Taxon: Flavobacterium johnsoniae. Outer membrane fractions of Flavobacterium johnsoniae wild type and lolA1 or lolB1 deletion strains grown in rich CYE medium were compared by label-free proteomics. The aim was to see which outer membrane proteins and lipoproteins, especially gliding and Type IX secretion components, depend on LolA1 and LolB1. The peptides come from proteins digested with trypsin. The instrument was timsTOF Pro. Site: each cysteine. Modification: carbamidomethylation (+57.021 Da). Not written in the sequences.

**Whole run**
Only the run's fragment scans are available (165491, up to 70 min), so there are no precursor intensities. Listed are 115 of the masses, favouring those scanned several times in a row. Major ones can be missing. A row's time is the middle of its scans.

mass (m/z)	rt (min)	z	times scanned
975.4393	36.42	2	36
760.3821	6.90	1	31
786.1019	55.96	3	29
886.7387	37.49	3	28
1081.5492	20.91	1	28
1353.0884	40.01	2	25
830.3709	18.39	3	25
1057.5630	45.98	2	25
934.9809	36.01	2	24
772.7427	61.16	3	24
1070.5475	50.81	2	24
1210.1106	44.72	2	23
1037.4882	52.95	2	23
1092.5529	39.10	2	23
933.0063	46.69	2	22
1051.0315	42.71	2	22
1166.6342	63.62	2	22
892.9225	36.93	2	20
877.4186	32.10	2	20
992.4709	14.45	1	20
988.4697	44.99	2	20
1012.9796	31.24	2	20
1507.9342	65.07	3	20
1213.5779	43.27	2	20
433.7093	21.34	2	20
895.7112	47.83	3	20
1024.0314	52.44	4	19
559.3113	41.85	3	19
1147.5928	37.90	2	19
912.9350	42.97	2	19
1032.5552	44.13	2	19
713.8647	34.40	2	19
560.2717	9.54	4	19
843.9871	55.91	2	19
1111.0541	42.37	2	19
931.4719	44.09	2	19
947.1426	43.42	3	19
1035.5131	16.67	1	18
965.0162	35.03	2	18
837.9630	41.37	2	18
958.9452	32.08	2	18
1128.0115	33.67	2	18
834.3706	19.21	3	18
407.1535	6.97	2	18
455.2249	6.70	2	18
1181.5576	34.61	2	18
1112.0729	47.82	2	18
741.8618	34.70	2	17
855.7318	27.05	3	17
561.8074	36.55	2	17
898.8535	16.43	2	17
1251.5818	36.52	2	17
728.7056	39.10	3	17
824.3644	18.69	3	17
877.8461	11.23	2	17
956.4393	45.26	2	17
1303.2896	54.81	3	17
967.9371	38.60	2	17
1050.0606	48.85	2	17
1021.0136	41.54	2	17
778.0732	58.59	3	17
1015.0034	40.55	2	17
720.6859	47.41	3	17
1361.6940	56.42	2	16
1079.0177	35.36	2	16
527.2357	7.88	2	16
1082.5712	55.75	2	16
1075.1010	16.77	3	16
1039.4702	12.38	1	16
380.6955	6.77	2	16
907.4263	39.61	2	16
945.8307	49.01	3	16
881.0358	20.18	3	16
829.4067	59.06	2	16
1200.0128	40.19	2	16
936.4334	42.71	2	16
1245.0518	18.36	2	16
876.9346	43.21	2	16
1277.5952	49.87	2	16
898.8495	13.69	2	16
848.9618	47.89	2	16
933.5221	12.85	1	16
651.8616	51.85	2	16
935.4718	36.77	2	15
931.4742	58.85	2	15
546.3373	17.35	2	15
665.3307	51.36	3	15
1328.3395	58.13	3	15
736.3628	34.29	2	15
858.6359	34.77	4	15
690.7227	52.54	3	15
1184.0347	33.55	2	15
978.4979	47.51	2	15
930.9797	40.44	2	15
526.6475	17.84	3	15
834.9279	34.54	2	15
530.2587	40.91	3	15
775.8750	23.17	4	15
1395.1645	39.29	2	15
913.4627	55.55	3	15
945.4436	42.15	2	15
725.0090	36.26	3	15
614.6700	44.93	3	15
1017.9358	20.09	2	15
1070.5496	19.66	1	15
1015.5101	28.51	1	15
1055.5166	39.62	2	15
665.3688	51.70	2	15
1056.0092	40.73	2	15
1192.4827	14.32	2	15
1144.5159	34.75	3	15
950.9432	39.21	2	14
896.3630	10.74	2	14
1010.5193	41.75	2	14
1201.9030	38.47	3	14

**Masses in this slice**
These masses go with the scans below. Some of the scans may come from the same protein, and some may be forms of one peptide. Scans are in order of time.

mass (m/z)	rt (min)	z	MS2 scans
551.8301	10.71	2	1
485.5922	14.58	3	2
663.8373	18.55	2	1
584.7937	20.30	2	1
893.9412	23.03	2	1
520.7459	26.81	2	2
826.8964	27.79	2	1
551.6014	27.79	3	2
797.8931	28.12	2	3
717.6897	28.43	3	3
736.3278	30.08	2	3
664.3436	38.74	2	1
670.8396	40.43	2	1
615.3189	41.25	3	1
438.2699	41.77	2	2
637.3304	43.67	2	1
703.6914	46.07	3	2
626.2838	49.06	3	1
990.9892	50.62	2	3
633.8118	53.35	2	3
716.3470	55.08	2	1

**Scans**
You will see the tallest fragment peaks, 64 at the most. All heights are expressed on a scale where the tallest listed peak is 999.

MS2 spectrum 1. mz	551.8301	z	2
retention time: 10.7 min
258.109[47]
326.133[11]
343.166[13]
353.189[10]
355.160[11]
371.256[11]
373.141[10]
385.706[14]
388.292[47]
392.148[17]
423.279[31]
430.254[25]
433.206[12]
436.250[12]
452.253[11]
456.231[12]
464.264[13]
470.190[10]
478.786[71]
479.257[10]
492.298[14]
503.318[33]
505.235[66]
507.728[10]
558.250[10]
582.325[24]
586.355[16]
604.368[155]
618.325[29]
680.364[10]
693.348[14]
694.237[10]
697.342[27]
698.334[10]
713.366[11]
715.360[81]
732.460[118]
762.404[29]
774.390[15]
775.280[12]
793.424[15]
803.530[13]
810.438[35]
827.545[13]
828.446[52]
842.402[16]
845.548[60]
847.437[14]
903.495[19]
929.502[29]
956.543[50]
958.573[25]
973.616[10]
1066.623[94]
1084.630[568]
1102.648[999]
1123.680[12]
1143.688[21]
Best hit: EQLKTDLKK
Probability correct: 99%
Peak labels: y3 388.292 | y4 503.318 | y5 604.368 | y6 732.460 | y7 845.548 | y7²⁺ 423.279 | y8 973.616 | b2 258.109 | b6 715.360 | b7 828.446 | b8 956.543 | y5-H2O 586.355 | y7-H2O 827.545 | y8-NH3²⁺ 478.786 | b5-H2O 582.325 | b6-NH3 698.334 | b7-H2O 810.438 | parent 1102.648

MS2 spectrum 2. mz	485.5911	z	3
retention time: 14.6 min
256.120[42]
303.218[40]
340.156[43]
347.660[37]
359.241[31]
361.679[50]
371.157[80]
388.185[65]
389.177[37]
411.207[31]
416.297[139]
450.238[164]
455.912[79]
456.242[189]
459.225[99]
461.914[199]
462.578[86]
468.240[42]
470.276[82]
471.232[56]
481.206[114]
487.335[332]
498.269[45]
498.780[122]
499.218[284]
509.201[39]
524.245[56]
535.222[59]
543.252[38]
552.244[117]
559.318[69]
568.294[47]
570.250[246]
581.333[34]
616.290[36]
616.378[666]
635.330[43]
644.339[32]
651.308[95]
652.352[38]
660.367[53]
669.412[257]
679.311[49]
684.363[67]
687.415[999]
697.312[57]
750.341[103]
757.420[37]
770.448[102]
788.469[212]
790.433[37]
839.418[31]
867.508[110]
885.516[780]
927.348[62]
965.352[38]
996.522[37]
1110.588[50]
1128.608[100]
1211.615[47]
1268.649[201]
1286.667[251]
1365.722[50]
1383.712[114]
Best hit: APGTDQPTAEAIRK
Probability correct: 99%
Peak labels: y2 303.218 | y3 416.297 | y4 487.335 | y5 616.378 | y6 687.415 | y7 788.469 | y8 885.516 | y10 1128.608 | y12 1286.667 | y13 1383.712 | y13³⁺ 461.914 | b6 570.250 | y6-H2O 669.412 | y7-H2O 770.448 | y8-H2O 867.508 | y9-NH3²⁺ 498.780 | y10-H2O 1110.588 | y12-H2O 1268.649 | y12-NH3²⁺ 635.330 | y13-H2O 1365.722 | b6-H2O 552.244 | b8-H2O 750.341 | int PGTD 371.157 | int EAIR 470.276 | int PGTDQ 499.218

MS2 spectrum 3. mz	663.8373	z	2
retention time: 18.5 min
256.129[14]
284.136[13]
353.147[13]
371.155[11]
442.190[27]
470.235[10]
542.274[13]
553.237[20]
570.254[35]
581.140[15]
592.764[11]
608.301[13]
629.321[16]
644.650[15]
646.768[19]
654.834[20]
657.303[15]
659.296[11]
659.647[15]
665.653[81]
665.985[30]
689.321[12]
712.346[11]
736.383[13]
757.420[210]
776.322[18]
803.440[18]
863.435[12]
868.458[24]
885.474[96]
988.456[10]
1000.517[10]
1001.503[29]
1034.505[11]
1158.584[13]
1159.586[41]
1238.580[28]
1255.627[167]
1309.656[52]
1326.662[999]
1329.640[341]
Compared with scan 2, the neutral mass is about 128.09 Da lighter. The peaks in common include that scan's b6. Moved by the same mass: that scan's y8 to 757.420 (y7 here), y10 to 1000.517 (y9 here), y12 to 1158.584 (y11 here), y13 to 1255.627 (y12 here).
Best hit: APGTDQPTAEAIR
Probability correct: 90%
Peak labels: y7 757.420 | y8 885.474 | y9 1000.517 | y11 1158.584 | y12 1255.627 | b5 442.190 | b6 570.254 | y8-NH3 868.458 | y10-H2O²⁺ 542.274 | y12-NH3 1238.580 | parent-H2O²⁺ 654.834 | parent 1326.662 | int PGT 256.129 | int PGTD 371.155

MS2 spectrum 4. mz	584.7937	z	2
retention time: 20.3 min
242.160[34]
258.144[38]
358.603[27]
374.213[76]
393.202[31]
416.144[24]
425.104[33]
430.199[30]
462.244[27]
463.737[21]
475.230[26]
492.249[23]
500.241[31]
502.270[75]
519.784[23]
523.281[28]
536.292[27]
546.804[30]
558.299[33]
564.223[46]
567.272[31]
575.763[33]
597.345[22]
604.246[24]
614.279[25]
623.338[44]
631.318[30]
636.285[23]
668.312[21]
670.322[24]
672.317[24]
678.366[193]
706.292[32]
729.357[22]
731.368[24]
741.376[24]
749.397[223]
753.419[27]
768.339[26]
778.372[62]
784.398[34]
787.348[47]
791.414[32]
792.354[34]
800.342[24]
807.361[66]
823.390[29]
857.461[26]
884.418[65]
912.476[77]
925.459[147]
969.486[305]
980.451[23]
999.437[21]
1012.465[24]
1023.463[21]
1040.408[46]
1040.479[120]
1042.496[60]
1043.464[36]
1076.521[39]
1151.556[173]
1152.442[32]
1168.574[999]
Best hit: KDFFEQAQR
Probability correct: 90%
Peak labels: y3 374.213 | y4 502.270 | y5 631.318 | y6 778.372 | y7 925.459 | y8 1040.479 | y5-NH3 614.279 | y8-NH3 1023.463 | parent 1168.574

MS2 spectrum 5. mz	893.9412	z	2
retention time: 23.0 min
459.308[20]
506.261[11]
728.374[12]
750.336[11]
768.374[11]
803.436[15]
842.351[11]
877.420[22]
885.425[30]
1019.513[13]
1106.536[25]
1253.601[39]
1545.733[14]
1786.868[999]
Best hit: LQEYFSSENETGKVR
Probability correct: 90%
Peak labels: y4 459.308 | y7 803.436 | y9 1019.513 | y10 1106.536 | y11 1253.601 | y13 1545.733 | b6-H2O 750.336 | parent-NH3²⁺ 885.425 | parent 1786.868

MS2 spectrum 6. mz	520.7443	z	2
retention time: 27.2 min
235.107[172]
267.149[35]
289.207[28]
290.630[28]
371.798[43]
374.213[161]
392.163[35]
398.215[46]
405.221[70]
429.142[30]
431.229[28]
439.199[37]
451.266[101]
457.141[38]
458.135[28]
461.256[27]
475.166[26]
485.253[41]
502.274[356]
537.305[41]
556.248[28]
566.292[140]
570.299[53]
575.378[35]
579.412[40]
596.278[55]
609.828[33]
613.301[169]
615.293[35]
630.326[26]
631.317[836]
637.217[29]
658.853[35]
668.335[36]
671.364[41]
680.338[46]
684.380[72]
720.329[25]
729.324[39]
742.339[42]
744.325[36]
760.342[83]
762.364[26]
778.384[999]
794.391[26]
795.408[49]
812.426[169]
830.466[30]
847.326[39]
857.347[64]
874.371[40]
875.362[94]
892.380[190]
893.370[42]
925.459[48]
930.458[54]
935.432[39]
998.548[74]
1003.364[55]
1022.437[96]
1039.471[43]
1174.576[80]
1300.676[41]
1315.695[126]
Against scan 4, this peptide measures about 128.10 Da lighter. Shared peaks include scan 4's y3, y4, y5, y6 and y7.
Best hit: DFFEQAQR
Probability correct: 99%
Peak labels: y3 374.213 | y4 502.274 | y5 631.317 | y6 778.384 | y7 925.459 | y4-NH3 485.253 | y5-H2O 613.301 | b3-H2O 392.163 | a2 235.107

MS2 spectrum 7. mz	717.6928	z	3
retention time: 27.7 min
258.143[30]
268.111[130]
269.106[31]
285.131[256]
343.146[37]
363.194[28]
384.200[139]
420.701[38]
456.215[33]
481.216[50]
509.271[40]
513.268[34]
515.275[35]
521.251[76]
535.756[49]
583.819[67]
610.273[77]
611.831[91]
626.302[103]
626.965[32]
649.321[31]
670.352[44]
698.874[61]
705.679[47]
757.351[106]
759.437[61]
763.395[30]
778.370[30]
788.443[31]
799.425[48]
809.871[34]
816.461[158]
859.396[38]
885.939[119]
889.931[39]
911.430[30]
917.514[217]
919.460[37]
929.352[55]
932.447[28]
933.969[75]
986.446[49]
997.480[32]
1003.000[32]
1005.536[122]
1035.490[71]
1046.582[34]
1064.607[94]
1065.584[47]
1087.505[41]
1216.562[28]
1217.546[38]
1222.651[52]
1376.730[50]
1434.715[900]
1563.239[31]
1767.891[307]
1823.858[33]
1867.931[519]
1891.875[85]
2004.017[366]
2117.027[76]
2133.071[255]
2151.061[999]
Best hit: FHVNQMTAGTFTGNKEQLK
Probability correct: 99%
Peak labels: y6 759.437 | y7 816.461 | y8 917.514 | y11 1222.651 | y11²⁺ 611.831 | y14²⁺ 763.395 | y16 1767.891 | y17²⁺ 933.969 | y18 2004.017 | b2 285.131 | b3 384.200 | b5 626.302 | b6 757.351 | b9 986.446 | b10 1087.505 | b17 1891.875 | b18²⁺ 1003.000 | y7-NH3 799.425 | y9-H2O 1046.582 | y13-H2O 1376.730 | b4-NH3 481.216 | b7-H2O²⁺ 420.701 | b8-H2O 911.430 | b8-H2O²⁺ 456.215 | b11-H2O 1216.562 | b11-NH3 1217.546

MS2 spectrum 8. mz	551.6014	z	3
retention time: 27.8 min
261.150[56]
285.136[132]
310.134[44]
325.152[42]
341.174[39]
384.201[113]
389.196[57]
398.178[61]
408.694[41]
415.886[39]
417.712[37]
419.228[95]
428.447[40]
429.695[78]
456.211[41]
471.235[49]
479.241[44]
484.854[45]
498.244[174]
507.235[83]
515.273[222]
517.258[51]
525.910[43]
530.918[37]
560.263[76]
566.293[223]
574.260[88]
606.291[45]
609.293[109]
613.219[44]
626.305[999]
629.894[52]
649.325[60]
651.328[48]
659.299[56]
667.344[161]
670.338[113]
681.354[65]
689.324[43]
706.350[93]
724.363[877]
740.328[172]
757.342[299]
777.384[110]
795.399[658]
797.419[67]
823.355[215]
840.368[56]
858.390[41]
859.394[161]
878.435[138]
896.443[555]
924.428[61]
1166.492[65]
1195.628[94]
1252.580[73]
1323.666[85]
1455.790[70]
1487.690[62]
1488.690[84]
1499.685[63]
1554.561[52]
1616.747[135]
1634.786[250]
Against scan 7, this peptide measures about 498.27 Da lighter. Shared peaks include scan 7's b2, b3, b5 and b6. Shifted by that mass: scan 7's y11 to 724.363 (y7 here).
Best hit: FHVNQMTAGTFTGNK
Probability correct: 99%
Peak labels: y4 419.228 | y5 566.293 | y6 667.344 | y7 724.363 | y8 795.399 | y9 896.443 | b2 285.136 | b3 384.201 | b4 498.244 | b5 626.305 | b6 757.342 | b7 858.390 | b7²⁺ 429.695 | y6-H2O 649.325 | y7-H2O 706.350 | y8-H2O 777.384 | y8-H2O²⁺ 389.196 | y9-H2O 878.435 | y12-NH3 1252.580 | y14-H2O 1487.690 | b6-NH3 740.328 | b7-H2O 840.368 | b8-H2O²⁺ 456.211 | b12-H2O²⁺ 659.299 | b14-H2O 1488.690

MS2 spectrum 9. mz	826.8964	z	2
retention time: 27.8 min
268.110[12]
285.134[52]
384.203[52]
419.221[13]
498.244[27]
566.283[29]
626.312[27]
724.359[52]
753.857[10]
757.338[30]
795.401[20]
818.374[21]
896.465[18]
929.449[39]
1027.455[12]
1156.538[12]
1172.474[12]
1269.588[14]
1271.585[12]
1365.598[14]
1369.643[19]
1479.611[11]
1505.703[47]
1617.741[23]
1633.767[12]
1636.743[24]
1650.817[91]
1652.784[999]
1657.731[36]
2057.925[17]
The same neutral mass as scan 8, in a different charge state and at about the same time. The peaks in common include that scan's b3, b4, b5, b6, y4, y5, y7 and y8.
Best hit: FHVNQMTAGTFTGNK
Probability correct: 99%
Peak labels: y4 419.221 | y5 566.283 | y7 724.359 | y8 795.401 | y9 896.465 | y12 1269.588 | y14 1505.703 | b2 285.134 | b3 384.203 | b4 498.244 | b5 626.312 | b6 757.338 | b14²⁺ 753.857 | parent-NH3²⁺ 818.374 | parent 1652.784

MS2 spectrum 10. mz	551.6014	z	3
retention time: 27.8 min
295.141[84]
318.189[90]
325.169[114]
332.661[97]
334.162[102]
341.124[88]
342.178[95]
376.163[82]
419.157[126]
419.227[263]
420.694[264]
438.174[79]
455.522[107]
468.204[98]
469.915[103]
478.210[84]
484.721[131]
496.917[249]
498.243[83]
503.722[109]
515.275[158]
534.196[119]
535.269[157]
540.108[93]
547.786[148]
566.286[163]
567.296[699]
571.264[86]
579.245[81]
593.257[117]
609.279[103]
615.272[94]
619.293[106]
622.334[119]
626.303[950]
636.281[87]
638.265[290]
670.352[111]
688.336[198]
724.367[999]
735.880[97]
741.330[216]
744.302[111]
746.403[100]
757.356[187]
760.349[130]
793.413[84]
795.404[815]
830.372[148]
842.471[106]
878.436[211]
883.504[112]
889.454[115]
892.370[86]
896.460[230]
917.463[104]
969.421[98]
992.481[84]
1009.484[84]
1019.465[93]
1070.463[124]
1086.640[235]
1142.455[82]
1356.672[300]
The same precursor as scan 8 and at about the same time. The peaks in common include scan 8's b4, b5, b6, y4, y5, y7, y8 and y9.
Best hit: FHVNQMTAGTFTGNK
Probability correct: 99%
Peak labels: y4 419.227 | y5 566.286 | y7 724.367 | y8 795.404 | y9 896.460 | b4 498.243 | b5 626.303 | b6 757.356 | y6-H2O²⁺ 325.169 | y9-H2O 878.436 | y10-H2O 1009.484 | b5-NH3 609.279 | b7-H2O²⁺ 420.694 | b9-NH3 969.421 | b9-H2O²⁺ 484.721 | b10-NH3 1070.463 | int VNQ 342.178

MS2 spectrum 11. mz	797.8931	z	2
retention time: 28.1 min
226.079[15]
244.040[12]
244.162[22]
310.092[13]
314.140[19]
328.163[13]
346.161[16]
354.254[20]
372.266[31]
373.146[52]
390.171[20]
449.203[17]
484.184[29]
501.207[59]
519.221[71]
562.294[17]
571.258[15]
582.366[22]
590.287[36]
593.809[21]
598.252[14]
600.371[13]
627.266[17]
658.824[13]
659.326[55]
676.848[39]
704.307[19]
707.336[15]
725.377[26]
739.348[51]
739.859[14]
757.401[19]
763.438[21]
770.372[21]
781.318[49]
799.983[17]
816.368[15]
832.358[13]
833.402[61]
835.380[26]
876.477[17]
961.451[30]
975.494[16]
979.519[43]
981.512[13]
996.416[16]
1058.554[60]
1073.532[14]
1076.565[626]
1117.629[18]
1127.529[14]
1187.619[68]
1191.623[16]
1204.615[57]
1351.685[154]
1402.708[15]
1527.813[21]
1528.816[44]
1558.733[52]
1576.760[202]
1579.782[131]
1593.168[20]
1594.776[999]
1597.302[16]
Best hit: ENFQPSEYLDKPK
Probability correct: 99%
Peak labels: y2 244.162 | y3 372.266 | y5 600.371 | y6 763.438 | y8 979.519 | y9 1076.565 | y10 1204.615 | y11 1351.685 | b4 519.221 | b7 832.358 | y5-H2O 582.366 | y9-H2O 1058.554 | y10-H2O²⁺ 593.809 | b2-H2O 226.079 | b3-H2O 373.146 | b4-H2O 501.207 | b5-H2O 598.252 | parent 1594.776 | int PSEYL 590.287

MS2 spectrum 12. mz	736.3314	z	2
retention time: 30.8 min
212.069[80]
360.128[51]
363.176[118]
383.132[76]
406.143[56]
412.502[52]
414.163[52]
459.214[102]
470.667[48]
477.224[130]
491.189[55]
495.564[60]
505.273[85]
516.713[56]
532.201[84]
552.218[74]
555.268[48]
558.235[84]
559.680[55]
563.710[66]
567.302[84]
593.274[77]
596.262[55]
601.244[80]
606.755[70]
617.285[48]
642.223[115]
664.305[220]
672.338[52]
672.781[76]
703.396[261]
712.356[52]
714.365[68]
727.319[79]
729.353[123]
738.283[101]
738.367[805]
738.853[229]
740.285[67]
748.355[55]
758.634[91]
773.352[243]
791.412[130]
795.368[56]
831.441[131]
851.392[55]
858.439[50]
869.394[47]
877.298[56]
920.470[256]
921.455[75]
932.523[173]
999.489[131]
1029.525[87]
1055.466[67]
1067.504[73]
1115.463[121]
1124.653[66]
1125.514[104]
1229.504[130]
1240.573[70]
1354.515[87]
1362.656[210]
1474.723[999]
Best hit: MTDGFEVVSTEEK
Probability correct: 90%
Peak labels: y5 593.274 | y7 791.412 | y8 920.470 | b5 552.218 | parent-H2O²⁺ 727.319

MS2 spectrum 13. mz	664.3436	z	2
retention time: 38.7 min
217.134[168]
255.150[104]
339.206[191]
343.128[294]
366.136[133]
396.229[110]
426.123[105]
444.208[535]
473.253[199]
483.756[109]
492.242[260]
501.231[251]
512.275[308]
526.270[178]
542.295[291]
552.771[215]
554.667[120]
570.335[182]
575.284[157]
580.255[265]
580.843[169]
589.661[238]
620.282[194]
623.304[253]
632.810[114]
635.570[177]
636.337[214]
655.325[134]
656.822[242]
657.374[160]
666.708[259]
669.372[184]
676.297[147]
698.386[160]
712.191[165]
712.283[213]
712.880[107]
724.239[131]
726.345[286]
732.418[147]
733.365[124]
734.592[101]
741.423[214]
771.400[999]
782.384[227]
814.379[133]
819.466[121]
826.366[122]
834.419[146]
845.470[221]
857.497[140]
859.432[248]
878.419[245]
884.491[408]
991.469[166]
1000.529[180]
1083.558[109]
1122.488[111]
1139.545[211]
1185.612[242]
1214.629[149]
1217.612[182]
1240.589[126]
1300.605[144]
Best hit: ISNEITQFTFK
Probability correct: 90%
Peak labels: y4 542.295 | y6 771.400 | y7 884.491 | b4 444.208

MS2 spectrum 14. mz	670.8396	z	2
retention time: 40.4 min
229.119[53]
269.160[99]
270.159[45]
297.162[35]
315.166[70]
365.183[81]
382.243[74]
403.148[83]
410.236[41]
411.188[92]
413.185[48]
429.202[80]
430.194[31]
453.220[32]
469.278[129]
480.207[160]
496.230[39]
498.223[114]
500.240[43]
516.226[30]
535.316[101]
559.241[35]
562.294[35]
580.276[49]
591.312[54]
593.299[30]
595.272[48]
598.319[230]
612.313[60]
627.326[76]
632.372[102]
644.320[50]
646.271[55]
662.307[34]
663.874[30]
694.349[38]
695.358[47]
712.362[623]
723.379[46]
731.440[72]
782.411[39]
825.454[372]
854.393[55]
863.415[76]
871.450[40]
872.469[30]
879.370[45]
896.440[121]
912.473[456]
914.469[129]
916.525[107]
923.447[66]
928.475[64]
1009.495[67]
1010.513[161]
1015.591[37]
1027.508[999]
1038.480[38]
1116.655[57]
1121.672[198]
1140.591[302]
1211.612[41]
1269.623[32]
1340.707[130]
Best hit: EAIDSLNESIHI
Probability correct: 99%
Peak labels: y2 269.160 | y3 382.243 | y4 469.278 | y5 598.319 | y6 712.362 | y7 825.454 | y8 912.473 | y9 1027.508 | y10 1140.591 | y11 1211.612 | b4 429.202 | b5 516.226 | y6-H2O 694.349 | y9-H2O 1009.495 | y10-NH3²⁺ 562.294 | b4-H2O 411.188 | b5-H2O 498.223 | b8-H2O 854.393 | int ID 229.119 | int SLN 315.166 | int DSLN 430.194

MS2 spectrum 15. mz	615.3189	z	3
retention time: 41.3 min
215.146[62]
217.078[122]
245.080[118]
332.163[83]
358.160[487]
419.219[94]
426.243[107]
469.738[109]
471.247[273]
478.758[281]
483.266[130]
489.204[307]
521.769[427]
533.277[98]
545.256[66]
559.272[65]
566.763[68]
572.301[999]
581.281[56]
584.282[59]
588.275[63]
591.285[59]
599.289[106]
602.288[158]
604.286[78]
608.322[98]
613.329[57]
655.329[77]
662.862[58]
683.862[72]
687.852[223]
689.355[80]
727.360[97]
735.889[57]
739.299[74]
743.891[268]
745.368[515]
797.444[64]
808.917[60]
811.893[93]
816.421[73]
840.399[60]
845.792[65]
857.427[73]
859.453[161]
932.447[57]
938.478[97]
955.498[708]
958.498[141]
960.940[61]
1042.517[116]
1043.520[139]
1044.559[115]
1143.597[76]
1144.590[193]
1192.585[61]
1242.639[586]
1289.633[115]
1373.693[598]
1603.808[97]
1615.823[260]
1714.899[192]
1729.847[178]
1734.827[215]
Best hit: IDELMVTSPIFDHQAK
Probability correct: 99%
Peak labels: y4 483.266 | y6 745.368 | y8 955.498 | y9 1042.517 | y9²⁺ 521.769 | y10 1143.597 | y10²⁺ 572.301 | y11 1242.639 | y12 1373.693 | y13²⁺ 743.891 | y14 1615.823 | b3 358.160 | b4 471.247 | b5 602.288 | y6-H2O 727.360 | y8-NH3 938.478 | y8-NH3²⁺ 469.738 | y15-NH3²⁺ 857.427 | b5-H2O 584.282 | b15-H2O²⁺ 840.399 | int MVT 332.163 | int DELM 489.204 | y9 iso1 1043.520

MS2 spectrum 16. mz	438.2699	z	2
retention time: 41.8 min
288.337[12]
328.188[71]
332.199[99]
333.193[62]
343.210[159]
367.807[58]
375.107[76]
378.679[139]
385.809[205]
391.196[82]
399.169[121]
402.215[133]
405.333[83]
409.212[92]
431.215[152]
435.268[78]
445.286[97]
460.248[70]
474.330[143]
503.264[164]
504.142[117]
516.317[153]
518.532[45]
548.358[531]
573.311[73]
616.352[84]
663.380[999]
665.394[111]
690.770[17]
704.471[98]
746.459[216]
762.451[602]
Best hit: LVDIIFR
Probability correct: 85%
Also possible: LVDILFR [5%]
Peak labels, assuming the first: y3 435.268 | y4 548.358 | y5 663.380 | y5²⁺ 332.199 | y6 762.451 | b3 328.188

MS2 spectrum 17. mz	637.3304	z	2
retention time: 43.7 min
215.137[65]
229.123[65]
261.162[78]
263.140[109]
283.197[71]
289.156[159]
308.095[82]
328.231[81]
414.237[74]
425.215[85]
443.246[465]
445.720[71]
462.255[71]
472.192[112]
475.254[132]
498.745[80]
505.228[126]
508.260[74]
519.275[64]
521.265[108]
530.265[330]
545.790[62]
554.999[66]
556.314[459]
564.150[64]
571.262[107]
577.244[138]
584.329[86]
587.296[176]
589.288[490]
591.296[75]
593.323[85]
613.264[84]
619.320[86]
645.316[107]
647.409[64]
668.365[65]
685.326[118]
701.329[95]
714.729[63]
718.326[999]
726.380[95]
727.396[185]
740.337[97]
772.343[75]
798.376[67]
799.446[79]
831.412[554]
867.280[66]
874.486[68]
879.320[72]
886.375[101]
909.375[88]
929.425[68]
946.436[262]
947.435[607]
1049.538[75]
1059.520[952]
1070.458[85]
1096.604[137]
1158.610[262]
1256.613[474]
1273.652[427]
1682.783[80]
Best hit: TLLDLENWNR
Probability correct: 99%
Peak labels: y4 589.288 | y5 718.326 | y6 831.412 | y7 946.436 | y8 1059.520 | y8²⁺ 530.265 | b2 215.137 | b4 443.246 | y7-NH3 929.425 | y8-H2O²⁺ 521.265 | parent 1273.652

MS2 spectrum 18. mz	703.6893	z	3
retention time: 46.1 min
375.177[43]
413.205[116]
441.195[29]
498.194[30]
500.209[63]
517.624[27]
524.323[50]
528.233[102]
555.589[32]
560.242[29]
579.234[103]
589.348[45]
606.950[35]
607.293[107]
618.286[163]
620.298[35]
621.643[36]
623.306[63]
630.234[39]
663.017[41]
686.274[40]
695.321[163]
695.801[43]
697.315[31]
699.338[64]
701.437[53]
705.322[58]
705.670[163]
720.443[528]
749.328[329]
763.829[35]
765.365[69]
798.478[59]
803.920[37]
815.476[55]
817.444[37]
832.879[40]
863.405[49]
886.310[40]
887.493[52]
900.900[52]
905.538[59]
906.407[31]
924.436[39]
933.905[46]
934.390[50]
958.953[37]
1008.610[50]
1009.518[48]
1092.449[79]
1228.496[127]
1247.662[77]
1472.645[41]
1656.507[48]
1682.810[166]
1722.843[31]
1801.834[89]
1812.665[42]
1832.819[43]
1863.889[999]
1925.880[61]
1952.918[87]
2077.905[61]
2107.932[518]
Best hit: KGLQPPVPSLDDIMNEAER
Probability correct: 90%
Peak labels: y5 618.286 | y6 749.328 | y12²⁺ 695.321 | y15 1682.810 | b5 524.323 | b7 720.443 | b12 1247.662 | b9-NH3 887.493 | int PSLD 413.205 | int PSLDD 528.233

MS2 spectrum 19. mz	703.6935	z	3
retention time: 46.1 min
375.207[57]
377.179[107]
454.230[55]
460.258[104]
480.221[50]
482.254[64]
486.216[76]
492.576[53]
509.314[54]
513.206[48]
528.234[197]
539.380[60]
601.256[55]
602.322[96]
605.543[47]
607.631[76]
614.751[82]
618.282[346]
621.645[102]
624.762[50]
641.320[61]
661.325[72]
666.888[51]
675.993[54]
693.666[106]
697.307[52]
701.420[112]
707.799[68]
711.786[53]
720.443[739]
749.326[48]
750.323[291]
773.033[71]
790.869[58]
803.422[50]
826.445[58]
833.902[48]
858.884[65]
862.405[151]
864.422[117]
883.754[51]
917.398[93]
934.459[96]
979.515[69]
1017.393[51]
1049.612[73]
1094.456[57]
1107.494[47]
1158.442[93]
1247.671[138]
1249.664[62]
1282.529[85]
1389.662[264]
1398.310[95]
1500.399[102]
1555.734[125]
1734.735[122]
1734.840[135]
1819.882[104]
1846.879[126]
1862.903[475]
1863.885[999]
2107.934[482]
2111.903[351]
Same precursor as scan 18 and at about the same time. Shared peaks include that scan's b7, b12, y5 and y6.
Best hit: KGLQPPVPSLDDIMNEAER
Probability correct: 90%
Peak labels: y5 618.282 | y6 749.326 | y7 862.405 | b7 720.443 | b10²⁺ 509.314 | b12 1247.671 | b15²⁺ 803.422 | b16 1734.840 | y5-NH3 601.256 | y8-H2O²⁺ 480.221 | int PSLDD 528.234 | int PSLDDI 641.320

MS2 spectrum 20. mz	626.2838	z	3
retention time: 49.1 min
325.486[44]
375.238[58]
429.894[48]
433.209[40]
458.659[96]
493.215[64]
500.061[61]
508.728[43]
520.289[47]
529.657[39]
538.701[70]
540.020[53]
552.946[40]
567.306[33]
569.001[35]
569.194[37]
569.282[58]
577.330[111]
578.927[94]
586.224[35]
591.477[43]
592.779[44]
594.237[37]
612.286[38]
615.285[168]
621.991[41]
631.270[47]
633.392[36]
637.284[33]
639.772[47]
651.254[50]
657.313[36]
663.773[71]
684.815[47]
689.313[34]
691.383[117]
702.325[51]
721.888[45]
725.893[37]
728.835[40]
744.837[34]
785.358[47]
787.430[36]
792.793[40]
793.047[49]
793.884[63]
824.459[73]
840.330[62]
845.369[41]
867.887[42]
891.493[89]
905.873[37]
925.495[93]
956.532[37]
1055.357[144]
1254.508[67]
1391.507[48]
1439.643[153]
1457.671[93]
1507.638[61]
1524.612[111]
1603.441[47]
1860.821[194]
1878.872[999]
Best hit: no confident match

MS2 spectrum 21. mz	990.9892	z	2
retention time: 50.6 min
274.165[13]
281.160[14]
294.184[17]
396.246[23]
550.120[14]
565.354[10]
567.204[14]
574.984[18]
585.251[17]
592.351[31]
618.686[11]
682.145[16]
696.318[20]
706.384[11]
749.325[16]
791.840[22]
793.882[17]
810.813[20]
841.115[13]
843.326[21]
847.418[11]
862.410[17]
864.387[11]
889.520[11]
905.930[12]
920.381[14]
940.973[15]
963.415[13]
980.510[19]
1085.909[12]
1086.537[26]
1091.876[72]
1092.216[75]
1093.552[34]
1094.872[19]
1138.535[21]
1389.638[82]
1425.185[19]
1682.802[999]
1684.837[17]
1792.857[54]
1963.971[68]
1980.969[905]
Against scan 18, the neutral mass is about 128.08 Da lighter. Recurring here: scan 18's y6 and y15. Moved by the same mass: that scan's b7 to 592.351 (b6 here).
Best hit: GLQPPVPSLDDIMNEAER
Probability correct: 90%
Peak labels: y6 749.325 | y7 862.410 | y12 1389.638 | y15 1682.802 | y16²⁺ 905.930 | b6 592.351 | b9 889.520 | y16-H2O 1792.857 | b3-H2O 281.160 | parent 1980.969 | int PPV 294.184

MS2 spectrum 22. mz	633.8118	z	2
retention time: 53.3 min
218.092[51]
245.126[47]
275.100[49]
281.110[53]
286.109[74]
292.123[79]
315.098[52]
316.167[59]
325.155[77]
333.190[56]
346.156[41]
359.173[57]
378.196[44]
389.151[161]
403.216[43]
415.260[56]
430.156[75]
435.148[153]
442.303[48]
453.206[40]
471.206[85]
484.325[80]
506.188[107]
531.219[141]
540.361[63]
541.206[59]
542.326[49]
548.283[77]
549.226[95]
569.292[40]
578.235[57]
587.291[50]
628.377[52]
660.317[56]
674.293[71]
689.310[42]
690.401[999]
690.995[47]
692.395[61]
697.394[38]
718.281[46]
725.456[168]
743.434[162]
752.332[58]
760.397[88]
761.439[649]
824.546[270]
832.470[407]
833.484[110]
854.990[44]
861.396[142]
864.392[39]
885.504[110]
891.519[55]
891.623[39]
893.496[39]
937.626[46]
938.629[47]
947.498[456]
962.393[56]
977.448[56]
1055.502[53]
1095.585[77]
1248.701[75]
Best hit: unassigned

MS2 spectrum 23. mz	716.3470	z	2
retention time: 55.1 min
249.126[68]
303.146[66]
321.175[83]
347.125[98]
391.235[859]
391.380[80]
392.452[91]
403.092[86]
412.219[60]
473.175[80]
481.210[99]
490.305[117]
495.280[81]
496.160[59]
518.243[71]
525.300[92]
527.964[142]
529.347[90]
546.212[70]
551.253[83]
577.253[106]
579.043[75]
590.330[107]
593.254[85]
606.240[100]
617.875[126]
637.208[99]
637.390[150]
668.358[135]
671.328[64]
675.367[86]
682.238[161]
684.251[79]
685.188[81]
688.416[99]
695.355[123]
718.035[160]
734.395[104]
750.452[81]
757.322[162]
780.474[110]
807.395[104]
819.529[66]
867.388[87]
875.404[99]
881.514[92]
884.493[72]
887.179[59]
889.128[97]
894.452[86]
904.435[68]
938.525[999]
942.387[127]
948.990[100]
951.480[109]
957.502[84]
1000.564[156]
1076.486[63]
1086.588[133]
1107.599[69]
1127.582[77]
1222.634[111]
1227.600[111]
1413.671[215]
Best hit: GECFGMLFVPFK
Probability correct: 90%
Peak labels: y3 391.235 | y4 490.305 | y6 750.452 | y8 938.525 | b6 682.238 | b8 942.387

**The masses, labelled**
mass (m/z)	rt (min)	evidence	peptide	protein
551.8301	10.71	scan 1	EQLKTDLKK	Luciferase-like monooxygenase (A5FIF4)
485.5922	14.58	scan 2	APGTDQPTAEAIRK	Luciferase-like monooxygenase (A5FIF4)
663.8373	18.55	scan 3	APGTDQPTAEAIR	Luciferase-like monooxygenase (A5FIF4)
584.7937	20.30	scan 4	KDFFEQAQR	Luciferase-like monooxygenase (A5FIF4)
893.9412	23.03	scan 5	LQEYFSSENETGKVR	Luciferase-like monooxygenase (A5FIF4)
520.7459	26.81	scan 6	DFFEQAQR	Luciferase-like monooxygenase (A5FIF4)
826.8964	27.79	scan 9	FHVNQMTAGTFTGNK	Luciferase-like monooxygenase (A5FIF4)
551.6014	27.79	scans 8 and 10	FHVNQMTAGTFTGNK	Luciferase-like monooxygenase (A5FIF4)
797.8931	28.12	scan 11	ENFQPSEYLDKPK	Luciferase-like monooxygenase (A5FIF4)
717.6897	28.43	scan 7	FHVNQMTAGTFTGNKEQLK	Luciferase-like monooxygenase (A5FIF4)
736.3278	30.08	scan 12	MTDGFEVVSTEEK	Alpha-glucosidase (A0A1M5QLF7)
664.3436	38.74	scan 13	ISNEITQFTFK	Alpha-glucosidase (A0A1M5QLF7)
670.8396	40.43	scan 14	EAIDSLNESIHI	Luciferase-like monooxygenase (A5FIF4)
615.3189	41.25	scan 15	IDELMVTSPIFDHQAK	Luciferase-like monooxygenase (A5FIF4)
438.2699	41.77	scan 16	LVDIIFR	Alpha-glucosidase (A0A1M5QLF7)
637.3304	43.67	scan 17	TLLDLENWNR	Chloramphenicol acetyltransferase (A0A1J7CL68)
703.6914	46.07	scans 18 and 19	KGLQPPVPSLDDIMNEAER	Luciferase-like monooxygenase (A5FIF4)
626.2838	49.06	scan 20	unlabelled	-
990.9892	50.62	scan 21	GLQPPVPSLDDIMNEAER	Luciferase-like monooxygenase (A5FIF4)
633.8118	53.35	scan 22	unlabelled	-
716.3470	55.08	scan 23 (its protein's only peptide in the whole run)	GECFGMLFVPFK	Beta-carotene 3-hydroxylase (A0A1M5KF22) (rests on one peptide)

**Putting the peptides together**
- Scans 1, 2, 3, 4, 5, 6, 7, 8, 9, 10, 11, 14, 15, 18, 19 and 21: 13 peptides of Luciferase-like monooxygenase (Fjoh_1983, A5FIF4). These scans cover residues 112-133, 141-155, 206-218, 254-296, 303-318 and 327-338 of its 338 residues.
- Scans 12, 13 and 16: 3 peptides of Alpha-glucosidase (SAMN05444388_10781, A0A1M5QLF7). These scans cover residues 75-87, 123-129 and 152-162 of its 672 residues.